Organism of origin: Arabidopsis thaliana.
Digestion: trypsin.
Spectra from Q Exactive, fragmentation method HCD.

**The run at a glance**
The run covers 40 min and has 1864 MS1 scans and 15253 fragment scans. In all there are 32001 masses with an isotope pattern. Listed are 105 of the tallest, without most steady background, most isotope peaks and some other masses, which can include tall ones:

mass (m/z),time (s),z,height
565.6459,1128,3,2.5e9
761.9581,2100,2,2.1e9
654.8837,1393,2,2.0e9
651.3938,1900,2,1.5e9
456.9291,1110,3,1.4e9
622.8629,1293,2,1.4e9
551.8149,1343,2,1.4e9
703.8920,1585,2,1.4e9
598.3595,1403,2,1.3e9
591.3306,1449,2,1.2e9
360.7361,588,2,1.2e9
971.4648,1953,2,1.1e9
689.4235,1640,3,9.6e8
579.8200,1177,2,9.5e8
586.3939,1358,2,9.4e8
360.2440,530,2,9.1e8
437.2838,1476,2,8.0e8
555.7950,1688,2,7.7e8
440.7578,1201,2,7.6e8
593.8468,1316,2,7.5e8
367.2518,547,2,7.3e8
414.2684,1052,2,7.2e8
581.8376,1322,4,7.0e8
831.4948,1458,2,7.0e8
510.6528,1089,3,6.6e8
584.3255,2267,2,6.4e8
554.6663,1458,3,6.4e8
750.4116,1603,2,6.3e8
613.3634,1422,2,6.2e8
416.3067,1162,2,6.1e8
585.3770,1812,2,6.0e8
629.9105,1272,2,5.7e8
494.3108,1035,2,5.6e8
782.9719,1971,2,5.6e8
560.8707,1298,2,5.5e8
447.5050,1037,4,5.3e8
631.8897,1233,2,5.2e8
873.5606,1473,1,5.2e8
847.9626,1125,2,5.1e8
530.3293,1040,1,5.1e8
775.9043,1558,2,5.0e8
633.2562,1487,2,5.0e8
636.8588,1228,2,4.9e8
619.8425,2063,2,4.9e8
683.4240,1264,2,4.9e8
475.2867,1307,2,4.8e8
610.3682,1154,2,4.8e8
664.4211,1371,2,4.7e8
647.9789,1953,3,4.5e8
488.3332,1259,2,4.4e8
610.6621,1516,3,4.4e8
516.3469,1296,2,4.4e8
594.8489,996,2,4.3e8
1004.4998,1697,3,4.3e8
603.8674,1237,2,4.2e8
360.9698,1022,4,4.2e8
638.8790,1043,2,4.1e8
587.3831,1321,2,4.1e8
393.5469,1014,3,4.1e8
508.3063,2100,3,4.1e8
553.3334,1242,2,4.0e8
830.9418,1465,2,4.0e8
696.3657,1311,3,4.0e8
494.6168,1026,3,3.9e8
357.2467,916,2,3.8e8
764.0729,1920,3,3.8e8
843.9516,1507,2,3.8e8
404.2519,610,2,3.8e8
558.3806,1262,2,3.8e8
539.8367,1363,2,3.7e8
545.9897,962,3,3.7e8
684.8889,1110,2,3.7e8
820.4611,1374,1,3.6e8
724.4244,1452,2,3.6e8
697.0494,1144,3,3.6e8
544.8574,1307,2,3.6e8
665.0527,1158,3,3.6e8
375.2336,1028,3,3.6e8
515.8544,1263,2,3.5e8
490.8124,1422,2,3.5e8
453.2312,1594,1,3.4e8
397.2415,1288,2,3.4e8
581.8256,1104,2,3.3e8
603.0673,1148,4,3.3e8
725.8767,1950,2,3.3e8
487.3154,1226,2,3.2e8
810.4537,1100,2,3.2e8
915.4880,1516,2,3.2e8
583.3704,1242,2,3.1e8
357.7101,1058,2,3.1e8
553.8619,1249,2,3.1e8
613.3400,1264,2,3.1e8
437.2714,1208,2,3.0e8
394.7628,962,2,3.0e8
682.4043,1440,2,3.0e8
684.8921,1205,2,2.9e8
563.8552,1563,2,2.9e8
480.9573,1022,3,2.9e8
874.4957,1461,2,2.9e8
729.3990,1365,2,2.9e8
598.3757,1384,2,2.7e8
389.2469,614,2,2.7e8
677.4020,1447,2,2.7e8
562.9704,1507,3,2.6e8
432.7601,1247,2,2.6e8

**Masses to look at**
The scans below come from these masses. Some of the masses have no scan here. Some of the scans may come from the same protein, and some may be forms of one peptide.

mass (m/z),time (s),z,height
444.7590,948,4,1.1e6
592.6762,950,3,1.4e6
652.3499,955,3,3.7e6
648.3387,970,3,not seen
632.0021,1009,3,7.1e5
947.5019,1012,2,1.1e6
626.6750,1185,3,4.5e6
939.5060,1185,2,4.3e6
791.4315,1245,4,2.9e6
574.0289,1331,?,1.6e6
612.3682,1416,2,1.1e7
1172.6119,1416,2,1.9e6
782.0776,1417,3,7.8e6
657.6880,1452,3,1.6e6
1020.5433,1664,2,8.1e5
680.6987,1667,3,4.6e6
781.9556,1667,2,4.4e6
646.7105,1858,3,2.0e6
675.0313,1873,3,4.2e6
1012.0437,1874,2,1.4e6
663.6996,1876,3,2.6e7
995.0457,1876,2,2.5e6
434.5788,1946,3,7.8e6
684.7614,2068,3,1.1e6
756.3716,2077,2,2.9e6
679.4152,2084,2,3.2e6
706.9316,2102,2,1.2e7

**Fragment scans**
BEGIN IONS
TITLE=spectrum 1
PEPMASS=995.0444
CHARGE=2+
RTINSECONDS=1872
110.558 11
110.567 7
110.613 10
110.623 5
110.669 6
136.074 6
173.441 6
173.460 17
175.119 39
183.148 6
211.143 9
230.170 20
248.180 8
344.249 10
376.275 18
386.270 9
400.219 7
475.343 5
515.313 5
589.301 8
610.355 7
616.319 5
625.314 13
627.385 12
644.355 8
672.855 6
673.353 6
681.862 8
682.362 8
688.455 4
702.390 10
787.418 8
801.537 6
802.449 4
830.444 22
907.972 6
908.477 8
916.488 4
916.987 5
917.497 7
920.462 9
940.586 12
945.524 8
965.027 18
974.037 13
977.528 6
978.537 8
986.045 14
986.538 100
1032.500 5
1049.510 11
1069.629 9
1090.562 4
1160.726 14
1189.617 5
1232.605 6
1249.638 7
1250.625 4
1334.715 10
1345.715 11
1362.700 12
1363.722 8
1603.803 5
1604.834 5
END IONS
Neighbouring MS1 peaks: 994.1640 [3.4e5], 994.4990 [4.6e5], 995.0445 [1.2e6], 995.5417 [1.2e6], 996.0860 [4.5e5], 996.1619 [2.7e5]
Matches:
1) [TMT6plex]-REEFEEISIPILER (99%)
Fragment assignments:
175.119: y1
183.148: int. IP-CO
211.143: int. IP
230.170: tag ion
386.270: b1
400.219: y3-NH3
515.313: b2
610.355: y5-NH3
616.319: b8-H2O 2+
625.314: b8 2+
627.385: y5
644.355: b3
672.855: b9-H2O 2+
673.353: b9-NH3 2+
681.862: b9 2+
682.362: b9 2+ isotope
920.462: b5
940.586: y8
986.045: p-H2O 2+
986.538: p-NH3 2+
1032.500: b6-NH3
1049.510: b6
1069.629: y9
1232.605: b8-NH3
1249.638: b8
1334.715: a9
1345.715: y11
1362.700: b9
1603.803: y13

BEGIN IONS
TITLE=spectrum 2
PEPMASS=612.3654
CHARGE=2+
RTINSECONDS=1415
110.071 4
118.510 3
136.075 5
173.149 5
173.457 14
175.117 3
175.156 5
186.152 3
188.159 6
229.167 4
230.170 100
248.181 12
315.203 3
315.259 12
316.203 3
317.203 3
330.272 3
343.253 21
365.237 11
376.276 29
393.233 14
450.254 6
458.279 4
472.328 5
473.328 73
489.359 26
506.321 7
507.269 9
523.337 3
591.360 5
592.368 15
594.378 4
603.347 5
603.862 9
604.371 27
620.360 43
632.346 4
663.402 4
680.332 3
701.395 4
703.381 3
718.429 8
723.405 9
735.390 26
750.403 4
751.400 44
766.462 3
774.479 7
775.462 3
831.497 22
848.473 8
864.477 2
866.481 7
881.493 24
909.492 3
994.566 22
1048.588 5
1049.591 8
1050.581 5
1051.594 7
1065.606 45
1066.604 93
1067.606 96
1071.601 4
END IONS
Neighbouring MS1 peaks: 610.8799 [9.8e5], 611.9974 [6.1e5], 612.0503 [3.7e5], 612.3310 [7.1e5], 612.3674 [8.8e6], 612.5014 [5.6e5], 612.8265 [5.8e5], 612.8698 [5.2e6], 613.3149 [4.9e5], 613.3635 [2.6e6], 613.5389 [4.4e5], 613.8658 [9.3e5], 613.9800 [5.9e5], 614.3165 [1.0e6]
Matches:
1) [TMT6plex]-YGGLMPK[TMT6plex] (99%)
Fragment assignments:
136.075: Y immonium
230.170: tag ion
365.237: a1
376.276: y1
393.233: b1
450.254: b2
473.328: y2
507.269: b3
592.368: a4
604.371: y3
620.360: b4
723.405: a5
751.400: b5
774.479: y5
831.497: y6

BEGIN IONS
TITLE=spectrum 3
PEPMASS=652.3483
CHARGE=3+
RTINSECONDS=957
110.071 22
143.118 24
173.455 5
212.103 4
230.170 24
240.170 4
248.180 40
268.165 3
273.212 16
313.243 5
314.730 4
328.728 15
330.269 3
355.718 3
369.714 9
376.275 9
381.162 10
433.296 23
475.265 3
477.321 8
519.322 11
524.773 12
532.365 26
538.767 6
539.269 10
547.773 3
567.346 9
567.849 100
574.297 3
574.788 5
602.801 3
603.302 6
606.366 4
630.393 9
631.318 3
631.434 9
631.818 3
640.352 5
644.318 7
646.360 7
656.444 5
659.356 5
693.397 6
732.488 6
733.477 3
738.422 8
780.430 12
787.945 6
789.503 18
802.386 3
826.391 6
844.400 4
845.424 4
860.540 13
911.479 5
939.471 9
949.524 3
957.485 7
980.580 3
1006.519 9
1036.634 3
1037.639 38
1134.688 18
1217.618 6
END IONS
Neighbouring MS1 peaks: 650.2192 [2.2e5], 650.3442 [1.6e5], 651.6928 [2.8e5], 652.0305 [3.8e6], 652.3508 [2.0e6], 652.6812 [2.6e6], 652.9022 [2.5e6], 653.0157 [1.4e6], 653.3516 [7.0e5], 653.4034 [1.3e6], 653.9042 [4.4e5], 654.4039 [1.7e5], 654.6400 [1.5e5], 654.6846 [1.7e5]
Matches:
1) [TMT6plex]-C[Trioxidation]K[TMT6plex]PNPESSETK[TMT6plex] (40%)
Fragment assignments:
230.170: tag ion
369.714: b2 2+
376.275: y1
381.162: b1
475.265: b4 2+
477.321: y2
606.366: y3
631.818: b7 2+
693.397: y4
738.422: b2
780.430: y5
787.945: y10 2+
949.524: b4
1006.519: y7
1217.618: y9

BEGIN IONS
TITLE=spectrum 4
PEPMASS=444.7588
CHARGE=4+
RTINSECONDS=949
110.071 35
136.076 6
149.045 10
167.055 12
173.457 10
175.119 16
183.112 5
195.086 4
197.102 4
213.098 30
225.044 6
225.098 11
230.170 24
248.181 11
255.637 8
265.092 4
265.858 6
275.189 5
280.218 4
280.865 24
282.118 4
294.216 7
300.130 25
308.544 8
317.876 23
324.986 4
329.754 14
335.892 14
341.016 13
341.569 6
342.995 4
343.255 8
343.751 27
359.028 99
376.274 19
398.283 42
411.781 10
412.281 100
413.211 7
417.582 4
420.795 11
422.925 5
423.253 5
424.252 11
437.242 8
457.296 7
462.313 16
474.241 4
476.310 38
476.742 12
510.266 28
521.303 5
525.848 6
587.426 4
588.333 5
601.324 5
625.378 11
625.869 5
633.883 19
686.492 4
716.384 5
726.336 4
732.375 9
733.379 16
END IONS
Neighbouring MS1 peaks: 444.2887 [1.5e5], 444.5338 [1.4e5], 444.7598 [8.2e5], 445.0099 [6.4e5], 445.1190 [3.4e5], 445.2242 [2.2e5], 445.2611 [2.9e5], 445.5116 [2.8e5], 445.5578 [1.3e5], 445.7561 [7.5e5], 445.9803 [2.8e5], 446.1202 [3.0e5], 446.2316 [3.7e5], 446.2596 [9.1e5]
Matches:
1) [TMT6plex]-K[TMT6plex]VHQVTDPLSHG (99%)
Fragment assignments:
110.071: H immonium
195.086: y2-H2O
197.102: int. SH-CO
213.098: y2
225.098: int. SH
230.170: tag ion
255.637: y5 2+
275.189: b3 3+
282.118: y3-H2O
294.216: b1 2+
300.130: y3
317.876: b4 3+
343.751: b2 2+
412.281: b3 2+
413.211: y4
422.925: b7 3+
476.310: b4 2+
510.266: y5
525.848: b5 2+
587.426: b1
633.883: b7 2+
686.492: b2
726.336: y7

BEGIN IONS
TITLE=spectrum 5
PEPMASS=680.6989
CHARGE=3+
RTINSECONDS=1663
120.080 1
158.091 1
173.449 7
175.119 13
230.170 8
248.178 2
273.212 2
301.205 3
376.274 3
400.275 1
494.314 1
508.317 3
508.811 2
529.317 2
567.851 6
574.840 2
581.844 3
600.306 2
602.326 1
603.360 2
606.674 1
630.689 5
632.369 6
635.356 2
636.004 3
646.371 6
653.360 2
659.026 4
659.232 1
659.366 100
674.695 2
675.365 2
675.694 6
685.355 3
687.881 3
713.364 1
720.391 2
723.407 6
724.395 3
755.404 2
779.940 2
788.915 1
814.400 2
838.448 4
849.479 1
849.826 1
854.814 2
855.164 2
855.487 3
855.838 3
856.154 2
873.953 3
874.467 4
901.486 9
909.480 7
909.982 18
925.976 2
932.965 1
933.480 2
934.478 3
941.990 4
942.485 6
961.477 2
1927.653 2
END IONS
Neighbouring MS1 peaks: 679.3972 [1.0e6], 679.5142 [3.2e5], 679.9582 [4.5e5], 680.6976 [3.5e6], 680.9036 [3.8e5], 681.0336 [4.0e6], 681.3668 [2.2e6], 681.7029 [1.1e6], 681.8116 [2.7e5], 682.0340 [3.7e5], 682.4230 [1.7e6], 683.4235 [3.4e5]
Matches:
1) [TMT6plex]-AVEK[TMT6plex]EFEM[Oxidation]ALQDR (90%)
Fragment assignments:
120.080: F immonium
158.091: y1-NH3
175.119: y1
230.170: tag ion
273.212: a1
301.205: b1
400.275: b2
508.317: b5 2+
529.317: b3
581.844: b6 2+
602.326: y5
646.371: b7 2+
659.366: p-CH4SO 3+
674.695: p-H2O 3+
755.404: b9 2+
814.400: y7-CH4SO
933.480: b12 2+
961.477: y8-CH4SO

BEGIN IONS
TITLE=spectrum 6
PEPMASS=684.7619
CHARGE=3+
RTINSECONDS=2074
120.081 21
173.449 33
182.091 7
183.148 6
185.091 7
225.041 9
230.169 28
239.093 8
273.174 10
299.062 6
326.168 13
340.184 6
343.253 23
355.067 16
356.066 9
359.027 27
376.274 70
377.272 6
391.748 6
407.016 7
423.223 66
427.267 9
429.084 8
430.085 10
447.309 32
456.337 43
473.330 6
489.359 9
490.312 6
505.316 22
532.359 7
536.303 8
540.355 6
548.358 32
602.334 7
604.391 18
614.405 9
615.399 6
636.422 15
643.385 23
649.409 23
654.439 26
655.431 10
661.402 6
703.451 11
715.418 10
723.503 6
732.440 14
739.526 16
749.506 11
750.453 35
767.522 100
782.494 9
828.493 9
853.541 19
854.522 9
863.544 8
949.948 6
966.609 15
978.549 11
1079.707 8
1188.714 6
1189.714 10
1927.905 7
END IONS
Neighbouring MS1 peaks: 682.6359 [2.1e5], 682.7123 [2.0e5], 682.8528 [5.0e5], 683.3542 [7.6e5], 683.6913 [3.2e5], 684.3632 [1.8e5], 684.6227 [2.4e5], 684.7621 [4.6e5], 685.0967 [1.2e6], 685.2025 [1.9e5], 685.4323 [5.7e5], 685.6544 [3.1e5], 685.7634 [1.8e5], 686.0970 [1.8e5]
Matches:
1) [TMT6plex]-LIPTLPPLDITTTAK[TMT6plex] (99%)
Fragment assignments:
230.169: tag ion
326.168: int. PLD
343.253: b1
376.274: y1
423.223: int. PPLD
447.309: y2
456.337: b2
536.303: int. PPLDI
548.358: y3
636.422: b4-H2O
643.385: y10 2+
649.409: y4
654.439: b4
732.440: y5-H2O
739.526: a5
749.506: b5-H2O
750.453: y5
767.522: b5
863.544: y6
978.549: y7
1188.714: y9

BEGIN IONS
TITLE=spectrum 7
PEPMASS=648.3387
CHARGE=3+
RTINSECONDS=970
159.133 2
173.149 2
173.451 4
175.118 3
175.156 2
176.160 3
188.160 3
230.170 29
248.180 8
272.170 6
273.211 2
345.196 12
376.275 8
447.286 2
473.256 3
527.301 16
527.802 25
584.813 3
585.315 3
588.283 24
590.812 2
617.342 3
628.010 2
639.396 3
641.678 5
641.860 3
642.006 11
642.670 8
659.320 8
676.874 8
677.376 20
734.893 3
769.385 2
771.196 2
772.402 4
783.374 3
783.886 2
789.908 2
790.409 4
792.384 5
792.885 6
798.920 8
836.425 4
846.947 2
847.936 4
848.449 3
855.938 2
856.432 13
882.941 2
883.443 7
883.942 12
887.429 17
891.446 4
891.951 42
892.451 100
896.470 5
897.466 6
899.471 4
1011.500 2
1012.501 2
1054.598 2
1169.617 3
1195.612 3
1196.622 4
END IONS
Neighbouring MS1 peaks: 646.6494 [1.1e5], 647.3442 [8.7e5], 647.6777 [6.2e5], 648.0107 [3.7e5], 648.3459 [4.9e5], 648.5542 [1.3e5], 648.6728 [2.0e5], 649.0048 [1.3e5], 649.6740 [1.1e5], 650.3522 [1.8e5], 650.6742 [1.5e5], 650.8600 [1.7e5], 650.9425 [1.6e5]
Matches:
1) [TMT6plex]-DRFDSGDK[TMT6plex]YEPR (90%)
Fragment assignments:
175.118: y1
230.170: tag ion
272.170: y2
345.196: b1
590.812: y8 2+
642.670: p-NH3 3+
836.425: b10 2+

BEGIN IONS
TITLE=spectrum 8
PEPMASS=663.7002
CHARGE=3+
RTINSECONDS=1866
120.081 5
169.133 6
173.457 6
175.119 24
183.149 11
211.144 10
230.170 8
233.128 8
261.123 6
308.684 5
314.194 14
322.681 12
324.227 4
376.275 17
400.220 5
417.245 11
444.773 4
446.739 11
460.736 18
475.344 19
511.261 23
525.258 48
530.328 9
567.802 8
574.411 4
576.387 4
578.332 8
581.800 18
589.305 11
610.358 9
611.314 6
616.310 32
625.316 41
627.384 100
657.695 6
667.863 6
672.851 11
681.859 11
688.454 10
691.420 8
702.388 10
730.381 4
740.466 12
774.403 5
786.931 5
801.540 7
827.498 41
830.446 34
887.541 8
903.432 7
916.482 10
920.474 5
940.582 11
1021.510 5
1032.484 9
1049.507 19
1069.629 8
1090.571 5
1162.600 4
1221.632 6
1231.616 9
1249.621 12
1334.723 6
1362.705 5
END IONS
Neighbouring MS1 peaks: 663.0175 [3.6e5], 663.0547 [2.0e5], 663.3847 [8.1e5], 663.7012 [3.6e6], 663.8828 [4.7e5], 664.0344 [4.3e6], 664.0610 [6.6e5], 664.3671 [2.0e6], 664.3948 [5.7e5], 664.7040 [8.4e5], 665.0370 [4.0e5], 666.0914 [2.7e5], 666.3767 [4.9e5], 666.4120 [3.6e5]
Same neutral mass as scan 1, at another charge and at about the same time. Shared peaks include scan 1's b8, b8 2+, b9, b9 2+, y1, y5, y8 and y9.
Matches:
1) [TMT6plex]-REEFEEISIPILER (99%)
Fragment assignments:
120.081: F immonium
175.119: y1
183.149: int. IP-CO
211.144: int. IP
230.170: tag ion
314.194: y5 2+
322.681: b3 2+
324.227: int. IPI
400.220: y3-NH3
417.245: y3
460.736: b5 2+
525.258: b6 2+
530.328: y4
581.800: b7 2+
610.358: y5-NH3
616.310: b8-H2O 2+
625.316: b8 2+
627.384: y5
657.695: p-H2O 3+
672.851: b9-H2O 2+
681.859: b9 2+
730.381: b10 2+
740.466: y6
774.403: b4-NH3
786.931: b11 2+
827.498: y7
903.432: b5-NH3
920.474: b5
940.582: y8
1021.510: a6
1032.484: b6-NH3
1049.507: b6
1069.629: y9
1162.600: b7
1221.632: a8
1231.616: b8-H2O
1249.621: b8
1362.705: b9

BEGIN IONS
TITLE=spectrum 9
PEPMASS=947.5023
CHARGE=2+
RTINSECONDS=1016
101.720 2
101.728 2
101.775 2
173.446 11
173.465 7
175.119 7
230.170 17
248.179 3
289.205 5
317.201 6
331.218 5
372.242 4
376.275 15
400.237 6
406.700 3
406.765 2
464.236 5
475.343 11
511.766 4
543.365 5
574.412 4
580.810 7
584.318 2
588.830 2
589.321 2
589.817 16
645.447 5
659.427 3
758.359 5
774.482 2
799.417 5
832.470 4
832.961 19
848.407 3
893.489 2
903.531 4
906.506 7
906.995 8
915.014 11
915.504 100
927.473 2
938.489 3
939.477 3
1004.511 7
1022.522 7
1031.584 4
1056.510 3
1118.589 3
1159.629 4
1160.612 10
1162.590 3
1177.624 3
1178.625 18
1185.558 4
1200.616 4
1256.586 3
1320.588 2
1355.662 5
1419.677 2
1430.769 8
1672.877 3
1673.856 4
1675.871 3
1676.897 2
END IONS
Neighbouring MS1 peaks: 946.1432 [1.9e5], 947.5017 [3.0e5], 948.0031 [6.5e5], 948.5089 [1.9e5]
Matches:
1) [TMT6plex]-SM[Oxidation]PSSQQEEAVVK[TMT6plex] (99%)
Fragment assignments:
230.170: tag ion
289.205: a1
317.201: b1
376.275: y1
400.237: b2-CH4SO
464.236: b2
475.343: y2
574.412: y3
645.447: y4
774.482: y5
799.417: b6-CH4SO
903.531: y6
915.504: p-CH4SO 2+
927.473: b7-CH4SO
938.489: p-H2O 2+
1031.584: y7
1056.510: b8-CH4SO
1185.558: b9-CH4SO
1256.586: b10-CH4SO
1320.588: b10
1355.662: b11-CH4SO
1430.769: y11

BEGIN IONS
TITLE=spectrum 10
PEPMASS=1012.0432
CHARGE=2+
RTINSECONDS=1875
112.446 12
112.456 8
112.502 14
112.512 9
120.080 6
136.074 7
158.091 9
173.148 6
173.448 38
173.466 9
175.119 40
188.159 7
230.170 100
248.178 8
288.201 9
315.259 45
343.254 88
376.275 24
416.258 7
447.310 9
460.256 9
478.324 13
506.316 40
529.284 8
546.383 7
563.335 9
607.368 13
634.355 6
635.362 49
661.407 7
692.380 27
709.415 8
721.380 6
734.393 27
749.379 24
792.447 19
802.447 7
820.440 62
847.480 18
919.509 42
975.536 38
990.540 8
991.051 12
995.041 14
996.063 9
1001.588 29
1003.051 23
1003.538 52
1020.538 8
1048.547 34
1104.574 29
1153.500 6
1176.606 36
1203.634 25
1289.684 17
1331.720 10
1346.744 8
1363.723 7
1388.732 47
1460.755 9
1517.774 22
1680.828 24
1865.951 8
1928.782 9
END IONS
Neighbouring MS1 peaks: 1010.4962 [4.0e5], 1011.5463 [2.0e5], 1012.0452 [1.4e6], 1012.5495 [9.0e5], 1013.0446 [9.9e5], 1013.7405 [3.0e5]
Matches:
1) [TMT6plex]-LYEGQVEQLGNFQLR (99%)
Fragment assignments:
120.080: F immonium
136.074: Y immonium
158.091: y1-NH3
175.119: y1
230.170: tag ion
288.201: y2
315.259: a1
343.254: b1
416.258: y3
478.324: a2
506.316: b2
563.335: y4
607.368: a3
635.362: b3
692.380: b4
734.393: y6
792.447: a5
820.440: b5
847.480: y7
919.509: b6
975.536: y8
1003.051: p-H2O 2+
1003.538: p-NH3 2+
1048.547: b7
1104.574: y9
1176.606: b8
1203.634: y10
1289.684: b9
1331.720: y11
1388.732: y12
1460.755: b11
1517.774: y13
1680.828: y14

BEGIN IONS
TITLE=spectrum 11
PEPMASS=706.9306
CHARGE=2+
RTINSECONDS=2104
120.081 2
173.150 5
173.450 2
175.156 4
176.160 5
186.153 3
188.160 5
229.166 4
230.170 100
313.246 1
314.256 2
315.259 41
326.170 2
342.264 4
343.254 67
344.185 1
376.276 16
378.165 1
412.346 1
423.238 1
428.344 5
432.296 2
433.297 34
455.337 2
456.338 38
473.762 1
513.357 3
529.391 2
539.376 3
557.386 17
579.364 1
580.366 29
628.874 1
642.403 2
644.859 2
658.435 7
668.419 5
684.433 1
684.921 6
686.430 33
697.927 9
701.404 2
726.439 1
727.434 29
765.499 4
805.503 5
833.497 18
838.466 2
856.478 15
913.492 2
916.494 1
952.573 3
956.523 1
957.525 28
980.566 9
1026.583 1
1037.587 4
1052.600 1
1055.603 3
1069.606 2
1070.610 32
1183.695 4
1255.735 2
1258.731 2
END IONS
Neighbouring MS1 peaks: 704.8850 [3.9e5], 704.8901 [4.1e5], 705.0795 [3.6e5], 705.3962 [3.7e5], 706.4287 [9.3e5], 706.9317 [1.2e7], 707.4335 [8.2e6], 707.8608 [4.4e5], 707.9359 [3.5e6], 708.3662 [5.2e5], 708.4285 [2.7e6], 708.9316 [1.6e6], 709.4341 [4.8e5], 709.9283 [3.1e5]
Matches:
1) [TMT6plex]-ILTEFFGK[TMT6plex] (99%)
Fragment assignments:
120.081: F immonium
230.170: tag ion
315.259: a1
343.254: b1
376.276: y1
378.165: int. TEF
428.344: a2
433.297: y2
456.338: b2
529.391: a3
539.376: b3-H2O
557.386: b3
580.366: y3
658.435: a4
668.419: b4-H2O
686.430: b4
697.927: p-H2O 2+
727.434: y4
805.503: a5
833.497: b5
838.466: y5-H2O
856.478: y5
952.573: a6
957.525: y6
980.566: b6
1037.587: b7
1052.600: y7-H2O
1070.610: y7

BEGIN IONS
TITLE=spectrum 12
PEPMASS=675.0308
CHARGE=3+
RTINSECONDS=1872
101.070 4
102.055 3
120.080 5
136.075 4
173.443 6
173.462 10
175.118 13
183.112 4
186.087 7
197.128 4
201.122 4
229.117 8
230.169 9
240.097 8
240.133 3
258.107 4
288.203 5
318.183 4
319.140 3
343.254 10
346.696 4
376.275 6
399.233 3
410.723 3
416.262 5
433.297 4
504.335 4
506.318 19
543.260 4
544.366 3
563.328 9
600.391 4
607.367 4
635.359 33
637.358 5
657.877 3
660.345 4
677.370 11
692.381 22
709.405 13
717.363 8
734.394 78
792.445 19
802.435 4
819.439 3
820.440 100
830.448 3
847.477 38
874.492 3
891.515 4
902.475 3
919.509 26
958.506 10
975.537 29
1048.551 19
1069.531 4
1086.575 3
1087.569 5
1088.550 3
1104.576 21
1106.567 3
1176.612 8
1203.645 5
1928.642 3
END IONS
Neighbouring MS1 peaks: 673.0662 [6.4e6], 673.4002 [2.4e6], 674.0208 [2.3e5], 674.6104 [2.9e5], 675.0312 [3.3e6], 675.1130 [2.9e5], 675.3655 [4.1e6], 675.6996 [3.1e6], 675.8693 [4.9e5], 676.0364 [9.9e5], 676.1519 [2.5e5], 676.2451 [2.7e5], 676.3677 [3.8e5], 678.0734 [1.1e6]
The same neutral mass as scan 10, in a different charge state and at about the same time. The peaks in common include that scan's y2, y3, y4, y6, y7, y8, y9 and y10.
Matches:
1) [TMT6plex]-LYEGQVEQLGNFQLR (99%)
Fragment assignments:
101.070: Q immonium
102.055: E immonium
120.080: F immonium
136.075: Y immonium
175.118: y1
186.087: int. GQ
201.122: int. VE-CO
229.117: int. VE
230.169: tag ion
240.097: int. EQ-H2O
258.107: int. EQ
288.203: y2
319.140: int. GNF
343.254: b1
399.233: y3-NH3
416.262: y3
506.318: b2
563.328: y4
607.367: a3
635.359: b3
660.345: y5-NH3
677.370: y5
692.381: b4
717.363: y6-NH3
734.394: y6
792.445: a5
802.435: b5-H2O
820.440: b5
830.448: y7-NH3
847.477: y7
891.515: a6
902.475: b6-NH3
919.509: b6
958.506: y8-NH3
975.537: y8
1048.551: b7
1086.575: y9-H2O
1104.576: y9
1176.612: b8
1203.645: y10

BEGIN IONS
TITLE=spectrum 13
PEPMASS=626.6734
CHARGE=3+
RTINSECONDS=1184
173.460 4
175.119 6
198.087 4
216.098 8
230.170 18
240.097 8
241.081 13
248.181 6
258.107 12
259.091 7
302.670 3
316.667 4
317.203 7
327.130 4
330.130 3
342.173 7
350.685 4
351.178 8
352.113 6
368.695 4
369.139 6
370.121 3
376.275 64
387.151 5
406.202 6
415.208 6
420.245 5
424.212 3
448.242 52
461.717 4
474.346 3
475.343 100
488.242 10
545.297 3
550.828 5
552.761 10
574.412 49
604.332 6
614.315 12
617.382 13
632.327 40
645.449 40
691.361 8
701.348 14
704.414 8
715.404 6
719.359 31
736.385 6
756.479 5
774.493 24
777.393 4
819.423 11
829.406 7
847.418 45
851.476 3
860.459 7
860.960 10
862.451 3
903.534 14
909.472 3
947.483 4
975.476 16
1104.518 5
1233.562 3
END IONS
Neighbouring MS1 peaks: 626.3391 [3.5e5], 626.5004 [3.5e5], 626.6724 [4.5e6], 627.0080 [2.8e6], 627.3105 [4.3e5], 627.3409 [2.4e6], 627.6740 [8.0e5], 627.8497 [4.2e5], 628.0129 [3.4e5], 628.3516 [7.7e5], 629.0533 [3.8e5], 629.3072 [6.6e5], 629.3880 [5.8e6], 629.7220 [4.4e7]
Against scan 9, the neutral mass is about 15.99 Da lighter. The peaks in common include scan 9's b1, y1, y2, y3, y4, y5 and y6. Shifted by that mass: scan 9's b2 to 448.242.
Matches:
1) [TMT6plex]-SMPSSQQEEAVVK[TMT6plex] (99%)
Fragment assignments:
198.087: int. SQ-H2O
216.098: int. SQ
230.170: tag ion
240.097: int. QE-H2O
241.081: int. EE-H2O
258.107: int. QE
259.091: int. EE
317.203: b1
330.130: int. EEA
369.139: int. QEE-H2O
376.275: y1
387.151: int. QEE
420.245: a2
448.242: b2
475.343: y2
545.297: b3
574.412: y3
604.332: a4
614.315: b4-H2O
632.327: b4
645.449: y4
691.361: a5
701.348: b5-H2O
719.359: b5
756.479: y5-H2O
774.493: y5
819.423: a6
829.406: b6-H2O
847.418: b6
903.534: y6
947.483: a7
975.476: b7
1104.518: b8
1233.562: b9

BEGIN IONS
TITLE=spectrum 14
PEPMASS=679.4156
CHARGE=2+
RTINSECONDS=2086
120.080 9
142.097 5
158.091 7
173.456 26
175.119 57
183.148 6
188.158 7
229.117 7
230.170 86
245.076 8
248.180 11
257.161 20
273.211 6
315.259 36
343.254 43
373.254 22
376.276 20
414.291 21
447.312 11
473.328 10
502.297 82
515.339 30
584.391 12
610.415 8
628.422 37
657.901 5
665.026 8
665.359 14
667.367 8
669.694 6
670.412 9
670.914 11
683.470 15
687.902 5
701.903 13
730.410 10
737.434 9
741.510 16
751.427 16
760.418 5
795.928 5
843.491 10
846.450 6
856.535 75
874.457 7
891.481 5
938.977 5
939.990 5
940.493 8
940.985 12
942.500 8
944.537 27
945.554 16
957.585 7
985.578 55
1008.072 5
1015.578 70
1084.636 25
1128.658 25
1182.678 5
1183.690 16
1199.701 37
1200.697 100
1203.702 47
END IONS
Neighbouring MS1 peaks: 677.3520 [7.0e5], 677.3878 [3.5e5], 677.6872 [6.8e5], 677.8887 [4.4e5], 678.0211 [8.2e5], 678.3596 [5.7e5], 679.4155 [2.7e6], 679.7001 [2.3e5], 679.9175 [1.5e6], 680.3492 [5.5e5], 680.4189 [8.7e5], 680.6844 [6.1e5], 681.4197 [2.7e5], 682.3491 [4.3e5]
Matches:
1) [TMT6plex]-IATIIDEVVR (99%)
Fragment assignments:
158.091: y1-NH3
175.119: y1
229.117: int. ID
230.170: tag ion
245.076: int. DE
257.161: y2-NH3
315.259: a1
343.254: b1
373.254: y3
414.291: b2
502.297: y4
515.339: b3
610.415: b4-H2O
628.422: b4
670.412: p-H2O 2+
670.914: p-H2O 2+ isotope
730.410: y6
741.510: b5
843.491: y7
856.535: b6
944.537: y8
957.585: a7
985.578: b7
1015.578: y9
1084.636: b8

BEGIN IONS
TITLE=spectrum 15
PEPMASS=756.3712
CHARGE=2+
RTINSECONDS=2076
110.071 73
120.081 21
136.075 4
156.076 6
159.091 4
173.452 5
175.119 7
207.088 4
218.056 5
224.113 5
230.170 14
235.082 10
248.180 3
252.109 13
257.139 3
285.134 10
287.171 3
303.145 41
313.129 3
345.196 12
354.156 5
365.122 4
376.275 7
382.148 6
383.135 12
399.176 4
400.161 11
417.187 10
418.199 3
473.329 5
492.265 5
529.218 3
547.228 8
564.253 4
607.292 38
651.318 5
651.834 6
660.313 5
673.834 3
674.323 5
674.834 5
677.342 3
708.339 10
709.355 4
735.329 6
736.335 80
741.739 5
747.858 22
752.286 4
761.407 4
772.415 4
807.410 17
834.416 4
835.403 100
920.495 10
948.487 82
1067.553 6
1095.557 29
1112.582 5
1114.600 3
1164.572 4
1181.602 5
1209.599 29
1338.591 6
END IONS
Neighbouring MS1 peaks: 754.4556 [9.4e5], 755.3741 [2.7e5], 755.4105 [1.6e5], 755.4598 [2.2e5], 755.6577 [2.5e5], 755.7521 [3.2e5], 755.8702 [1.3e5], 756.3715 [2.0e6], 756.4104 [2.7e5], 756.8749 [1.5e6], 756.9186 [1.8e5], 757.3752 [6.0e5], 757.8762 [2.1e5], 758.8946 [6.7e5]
Matches:
1) [TMT6plex]-DFDEVLFNHF (99%)
Fragment assignments:
110.071: H immonium
120.081: F immonium
224.113: int. NH-CO
230.170: tag ion
252.109: int. NH
285.134: y2-H2O
303.145: y2
345.196: b1
399.176: y3-H2O
400.161: y3-NH3
417.187: y3
492.265: b2
547.228: y4-NH3
564.253: y4
607.292: b3
660.313: y5-NH3
673.834: b9 2+
677.342: y5
708.339: a4
736.335: b4
747.858: p-NH3 2+
807.410: a5
835.403: b5
920.495: a6
948.487: b6
1095.557: b7
1181.602: a8
1209.599: b8

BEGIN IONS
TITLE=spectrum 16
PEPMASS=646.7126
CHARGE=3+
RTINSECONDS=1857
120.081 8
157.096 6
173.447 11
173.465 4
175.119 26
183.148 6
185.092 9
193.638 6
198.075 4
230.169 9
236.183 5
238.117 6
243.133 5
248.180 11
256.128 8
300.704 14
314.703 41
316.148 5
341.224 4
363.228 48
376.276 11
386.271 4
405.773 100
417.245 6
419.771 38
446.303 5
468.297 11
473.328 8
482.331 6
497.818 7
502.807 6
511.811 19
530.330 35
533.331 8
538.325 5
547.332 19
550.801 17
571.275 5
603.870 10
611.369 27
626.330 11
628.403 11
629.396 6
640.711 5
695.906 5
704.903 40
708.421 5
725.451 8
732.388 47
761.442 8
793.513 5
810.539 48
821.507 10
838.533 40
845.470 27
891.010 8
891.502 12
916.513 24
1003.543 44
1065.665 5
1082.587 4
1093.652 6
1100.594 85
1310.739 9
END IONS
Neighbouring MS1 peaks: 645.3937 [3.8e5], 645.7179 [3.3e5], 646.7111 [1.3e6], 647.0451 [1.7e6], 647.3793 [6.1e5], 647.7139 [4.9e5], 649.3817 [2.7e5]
Matches:
1) [TMT6plex]-RIEPIPSALSDIIER (99%)
Fragment assignments:
157.096: int. PS-CO
175.119: y1
185.092: int. PS
193.638: b1 2+
230.169: tag ion
238.117: int. PSA-H2O
243.133: int. IE
256.128: int. PSA
314.703: b3 2+
316.148: int. LSD
363.228: b4 2+
386.271: b1
417.245: y3
419.771: b5 2+
468.297: b6 2+
482.331: b2-NH3
502.807: b7-H2O 2+
511.811: b7 2+
530.330: y4
538.325: b8-H2O 2+
547.332: b8 2+
550.801: y10 2+
571.275: int. PSALSD
603.870: b9 2+
611.369: b3-NH3
628.403: b3
640.711: p-H2O 3+
704.903: b11 2+
708.421: b4-NH3
725.451: b4
732.388: y6
761.442: b12 2+
810.539: a5
821.507: b5-NH3
838.533: b5
845.470: y7
916.513: y8
1003.543: y9
1065.665: a8
1082.587: y10-H2O
1093.652: b8
1100.594: y10
1310.739: y12

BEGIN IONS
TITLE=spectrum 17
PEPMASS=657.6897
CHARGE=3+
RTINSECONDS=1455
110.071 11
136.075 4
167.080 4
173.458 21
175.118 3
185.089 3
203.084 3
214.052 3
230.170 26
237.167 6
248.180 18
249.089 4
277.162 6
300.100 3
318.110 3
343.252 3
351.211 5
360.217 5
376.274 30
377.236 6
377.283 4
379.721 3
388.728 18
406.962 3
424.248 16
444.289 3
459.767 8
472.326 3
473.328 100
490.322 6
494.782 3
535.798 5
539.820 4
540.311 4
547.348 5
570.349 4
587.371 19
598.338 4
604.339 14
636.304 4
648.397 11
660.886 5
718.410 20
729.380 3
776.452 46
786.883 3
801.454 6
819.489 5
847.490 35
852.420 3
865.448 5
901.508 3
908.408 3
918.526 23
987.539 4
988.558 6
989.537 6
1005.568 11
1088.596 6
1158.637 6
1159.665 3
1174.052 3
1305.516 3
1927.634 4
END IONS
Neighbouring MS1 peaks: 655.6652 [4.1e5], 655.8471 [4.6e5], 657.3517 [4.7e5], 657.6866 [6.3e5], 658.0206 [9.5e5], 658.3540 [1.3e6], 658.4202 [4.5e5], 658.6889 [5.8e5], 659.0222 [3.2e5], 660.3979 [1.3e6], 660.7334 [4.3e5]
Matches:
1) [TMT6plex]-FIGTAGAASTM[Oxidation]MNPK[TMT6plex] (90%)
Fragment assignments:
230.170: tag ion
237.167: y2 2+
249.089: int. TM[Oxidation]
376.274: y1
377.236: b1
473.328: y2
490.322: b2
547.348: b3
570.349: y3-NH3
587.371: y3
648.397: b4
718.410: y4
776.452: b6
801.454: y5-CH4SO
819.489: a7
847.490: b7
865.448: y5
918.526: b8
987.539: b9-H2O
1005.568: b9
1088.596: b10-H2O

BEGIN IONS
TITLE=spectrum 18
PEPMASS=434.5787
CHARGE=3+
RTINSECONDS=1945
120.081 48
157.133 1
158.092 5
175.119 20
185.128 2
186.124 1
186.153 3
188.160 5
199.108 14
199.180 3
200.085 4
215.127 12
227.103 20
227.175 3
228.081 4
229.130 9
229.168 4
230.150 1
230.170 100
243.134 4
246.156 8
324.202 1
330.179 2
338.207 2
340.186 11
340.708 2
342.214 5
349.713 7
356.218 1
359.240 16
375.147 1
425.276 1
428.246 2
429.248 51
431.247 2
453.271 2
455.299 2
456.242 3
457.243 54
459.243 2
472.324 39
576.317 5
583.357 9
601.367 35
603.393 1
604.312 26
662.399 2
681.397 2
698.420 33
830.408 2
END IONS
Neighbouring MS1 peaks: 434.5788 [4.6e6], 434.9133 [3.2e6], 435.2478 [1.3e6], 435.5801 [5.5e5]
Matches: no peptide assigned

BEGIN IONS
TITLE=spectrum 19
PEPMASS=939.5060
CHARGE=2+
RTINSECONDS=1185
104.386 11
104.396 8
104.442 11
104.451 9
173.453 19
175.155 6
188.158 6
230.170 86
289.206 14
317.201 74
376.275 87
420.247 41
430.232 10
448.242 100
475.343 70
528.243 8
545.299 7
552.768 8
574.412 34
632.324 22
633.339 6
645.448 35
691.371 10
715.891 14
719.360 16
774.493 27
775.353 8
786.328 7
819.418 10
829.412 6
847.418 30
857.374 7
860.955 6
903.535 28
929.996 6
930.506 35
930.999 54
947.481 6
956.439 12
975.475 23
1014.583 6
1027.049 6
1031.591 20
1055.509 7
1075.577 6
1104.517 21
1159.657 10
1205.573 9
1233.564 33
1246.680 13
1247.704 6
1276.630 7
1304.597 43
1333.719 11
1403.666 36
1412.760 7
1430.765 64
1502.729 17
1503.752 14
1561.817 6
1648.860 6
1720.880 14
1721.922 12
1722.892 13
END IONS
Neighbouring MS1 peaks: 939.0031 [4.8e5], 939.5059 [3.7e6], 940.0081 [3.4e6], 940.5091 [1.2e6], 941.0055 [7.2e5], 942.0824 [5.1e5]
Same neutral mass as scan 13, in a different charge state and at about the same time. Shared peaks include that scan's b8, b9, y1, y2, y3, y4, y5 and y6.
Matches:
1) [TMT6plex]-SMPSSQQEEAVVK[TMT6plex] (99%)
Fragment assignments:
230.170: tag ion
289.206: a1
317.201: b1
376.275: y1
420.247: a2
430.232: b2-H2O
448.242: b2
475.343: y2
528.243: int. PSSQQ
545.299: b3
574.412: y3
632.324: b4
645.448: y4
715.891: y11 2+
719.360: b5
774.493: y5
819.418: a6
829.412: b6-H2O
847.418: b6
903.535: y6
930.506: p-H2O 2+
930.999: p-NH3 2+
947.481: a7
975.475: b7
1031.591: y7
1104.517: b8
1159.657: y8
1233.564: b9
1246.680: y9
1304.597: b10
1333.719: y10
1403.666: b11
1412.760: y11-H2O
1430.765: y11
1502.729: b12
1561.817: y12

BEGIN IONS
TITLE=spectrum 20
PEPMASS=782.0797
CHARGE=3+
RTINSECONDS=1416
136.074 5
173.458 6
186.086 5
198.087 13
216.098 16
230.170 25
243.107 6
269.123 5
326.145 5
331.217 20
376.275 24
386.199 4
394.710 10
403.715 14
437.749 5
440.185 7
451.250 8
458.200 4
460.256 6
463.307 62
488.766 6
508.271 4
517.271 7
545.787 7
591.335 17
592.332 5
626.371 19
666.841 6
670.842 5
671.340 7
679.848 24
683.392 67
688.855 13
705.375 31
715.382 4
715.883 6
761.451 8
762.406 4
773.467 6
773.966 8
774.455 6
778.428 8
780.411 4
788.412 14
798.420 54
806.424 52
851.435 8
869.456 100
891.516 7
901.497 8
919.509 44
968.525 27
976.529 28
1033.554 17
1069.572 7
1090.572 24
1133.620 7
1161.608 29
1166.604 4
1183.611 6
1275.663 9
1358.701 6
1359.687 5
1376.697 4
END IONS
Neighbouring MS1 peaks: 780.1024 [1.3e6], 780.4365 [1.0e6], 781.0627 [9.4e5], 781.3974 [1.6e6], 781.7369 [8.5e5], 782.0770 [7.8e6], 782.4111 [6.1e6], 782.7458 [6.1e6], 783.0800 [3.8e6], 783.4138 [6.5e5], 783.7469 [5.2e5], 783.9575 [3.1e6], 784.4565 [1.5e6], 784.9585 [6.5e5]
Matches:
1) [TMT6plex]-TPYNTLGGGANTVADGYSK[TMT6plex] (99%)
Fragment assignments:
136.074: Y immonium
186.086: int. AN
198.087: int. NT-H2O
216.098: int. NT
230.170: tag ion
243.107: int. GAN
331.217: b1
376.275: y1
463.307: y2
591.335: b3
626.371: y3
683.392: y4
705.375: b4
778.428: a5
780.411: y5-H2O
788.412: b5-H2O
798.420: y5
806.424: b5
869.456: y6
891.516: a6
901.497: b6-H2O
919.509: b6
968.525: y7
976.529: b7
1033.554: b8
1069.572: y8
1090.572: b9
1133.620: a10
1161.608: b10
1183.611: y9
1275.663: b11
1358.701: b12-H2O
1376.697: b12

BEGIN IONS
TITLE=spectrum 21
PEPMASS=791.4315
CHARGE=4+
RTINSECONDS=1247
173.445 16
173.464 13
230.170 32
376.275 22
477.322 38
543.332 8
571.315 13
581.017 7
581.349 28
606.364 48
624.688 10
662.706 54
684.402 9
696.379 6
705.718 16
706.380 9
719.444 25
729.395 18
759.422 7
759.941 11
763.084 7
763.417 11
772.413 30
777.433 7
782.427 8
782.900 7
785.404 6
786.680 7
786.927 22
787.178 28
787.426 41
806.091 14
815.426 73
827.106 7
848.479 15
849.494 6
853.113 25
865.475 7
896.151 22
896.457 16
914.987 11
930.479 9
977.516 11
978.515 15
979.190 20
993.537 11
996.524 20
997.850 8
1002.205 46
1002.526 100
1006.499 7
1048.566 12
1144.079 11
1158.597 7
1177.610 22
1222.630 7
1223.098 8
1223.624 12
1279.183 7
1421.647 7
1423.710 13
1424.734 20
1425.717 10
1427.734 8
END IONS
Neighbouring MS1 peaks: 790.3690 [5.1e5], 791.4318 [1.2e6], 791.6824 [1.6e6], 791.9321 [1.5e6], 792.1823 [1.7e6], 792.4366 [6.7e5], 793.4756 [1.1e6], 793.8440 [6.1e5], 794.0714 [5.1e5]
Matches:
1) [TMT6plex]-GFHIGGNK[TMT6plex]K[TMT6plex]DEDEAEEIETK[TMT6plex] (99%)
Fragment assignments:
230.170: tag ion
376.275: y1
477.322: y2
543.332: a3
571.315: b3
581.349: b10 3+
606.364: y3
662.706: b12 3+
684.402: b4
705.718: b13 3+
719.444: y4
729.395: b14 3+
772.413: b15 3+
786.927: p-H2O 4+
787.178: p-NH3 4+
787.426: p-NH3 4+ isotope
815.426: b16 3+
827.106: y16 3+
848.479: y5
853.113: b17 3+
896.151: b18 3+
977.516: y6
993.537: b12 2+
1048.566: y7
1177.610: y8
1222.630: b16 2+
1279.183: b17 2+

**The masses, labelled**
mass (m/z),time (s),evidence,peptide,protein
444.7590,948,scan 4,[TMT6plex]-K[TMT6plex]VHQVTDPLSHG,HCF164
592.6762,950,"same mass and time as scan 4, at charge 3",[TMT6plex]-K[TMT6plex]VHQVTDPLSHG,HCF164
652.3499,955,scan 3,[TMT6plex]-C[Trioxidation]K[TMT6plex]PNPESSETK[TMT6plex] (only a guess),"HCF164, if the peptide is right"
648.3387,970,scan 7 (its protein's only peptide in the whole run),[TMT6plex]-DRFDSGDK[TMT6plex]YEPR,RZ1B (rests on one peptide)
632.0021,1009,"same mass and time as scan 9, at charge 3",[TMT6plex]-SM[Oxidation]PSSQQEEAVVK[TMT6plex],MHJ24.11
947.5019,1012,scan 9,[TMT6plex]-SM[Oxidation]PSSQQEEAVVK[TMT6plex],MHJ24.11
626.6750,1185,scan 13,[TMT6plex]-SMPSSQQEEAVVK[TMT6plex],MHJ24.11
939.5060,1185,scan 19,[TMT6plex]-SMPSSQQEEAVVK[TMT6plex],MHJ24.11
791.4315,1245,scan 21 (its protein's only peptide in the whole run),[TMT6plex]-GFHIGGNK[TMT6plex]K[TMT6plex]DEDEAEEIETK[TMT6plex],AMC4 (rests on one peptide)
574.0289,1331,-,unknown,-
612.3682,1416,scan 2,[TMT6plex]-YGGLMPK[TMT6plex],MHJ24.11
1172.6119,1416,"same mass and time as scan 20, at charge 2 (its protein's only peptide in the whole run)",[TMT6plex]-TPYNTLGGGANTVADGYSK[TMT6plex],PIP2-7 (rests on one peptide)
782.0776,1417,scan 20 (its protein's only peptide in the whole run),[TMT6plex]-TPYNTLGGGANTVADGYSK[TMT6plex],PIP2-7 (rests on one peptide)
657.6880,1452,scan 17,[TMT6plex]-FIGTAGAASTM[Oxidation]MNPK[TMT6plex],HSP70-15 (or a close relative)
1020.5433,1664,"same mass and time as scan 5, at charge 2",[TMT6plex]-AVEK[TMT6plex]EFEM[Oxidation]ALQDR,HSP70-15 (or a close relative)
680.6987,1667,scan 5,[TMT6plex]-AVEK[TMT6plex]EFEM[Oxidation]ALQDR,HSP70-15 (or a close relative)
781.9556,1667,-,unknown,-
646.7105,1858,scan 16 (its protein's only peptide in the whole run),[TMT6plex]-RIEPIPSALSDIIER,F10B6.11 (Q9LQV9) (rests on one peptide)
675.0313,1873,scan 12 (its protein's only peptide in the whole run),[TMT6plex]-LYEGQVEQLGNFQLR,VPS32.2 (rests on one peptide)
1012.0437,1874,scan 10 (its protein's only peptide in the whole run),[TMT6plex]-LYEGQVEQLGNFQLR,VPS32.2 (rests on one peptide)
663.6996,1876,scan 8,[TMT6plex]-REEFEEISIPILER,HSP70-15 (or a close relative)
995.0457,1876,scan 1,[TMT6plex]-REEFEEISIPILER,HSP70-15 (or a close relative)
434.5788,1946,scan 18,unknown,-
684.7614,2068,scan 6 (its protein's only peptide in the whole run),[TMT6plex]-LIPTLPPLDITTTAK[TMT6plex],At4g15620 (rests on one peptide)
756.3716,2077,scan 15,[TMT6plex]-DFDEVLFNHF,HSP70-15 (or a close relative)
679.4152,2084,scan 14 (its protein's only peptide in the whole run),[TMT6plex]-IATIIDEVVR,K Homology domain-containing protein (A0A384KSP6) (rests on one peptide)
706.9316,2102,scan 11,[TMT6plex]-ILTEFFGK[TMT6plex],HSP70-15 (or a close relative)

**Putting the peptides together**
- Scans 1, 5, 8, 11, 15 and 17: 5 peptides of Heat shock 70 kDa protein 15 (HSP70-15, F4HQD4). These scans cover residues 47-61, 233-242, 300-313, 350-357 and 602-614 of its 831 residues. Each could also come from a close relative.
- Scans 2, 9, 13 and 19: 2 peptides of AT5G64130 protein (MHJ24.11, A8MS32). These scans cover residues 20-32 and 35-41 of its 140 residues.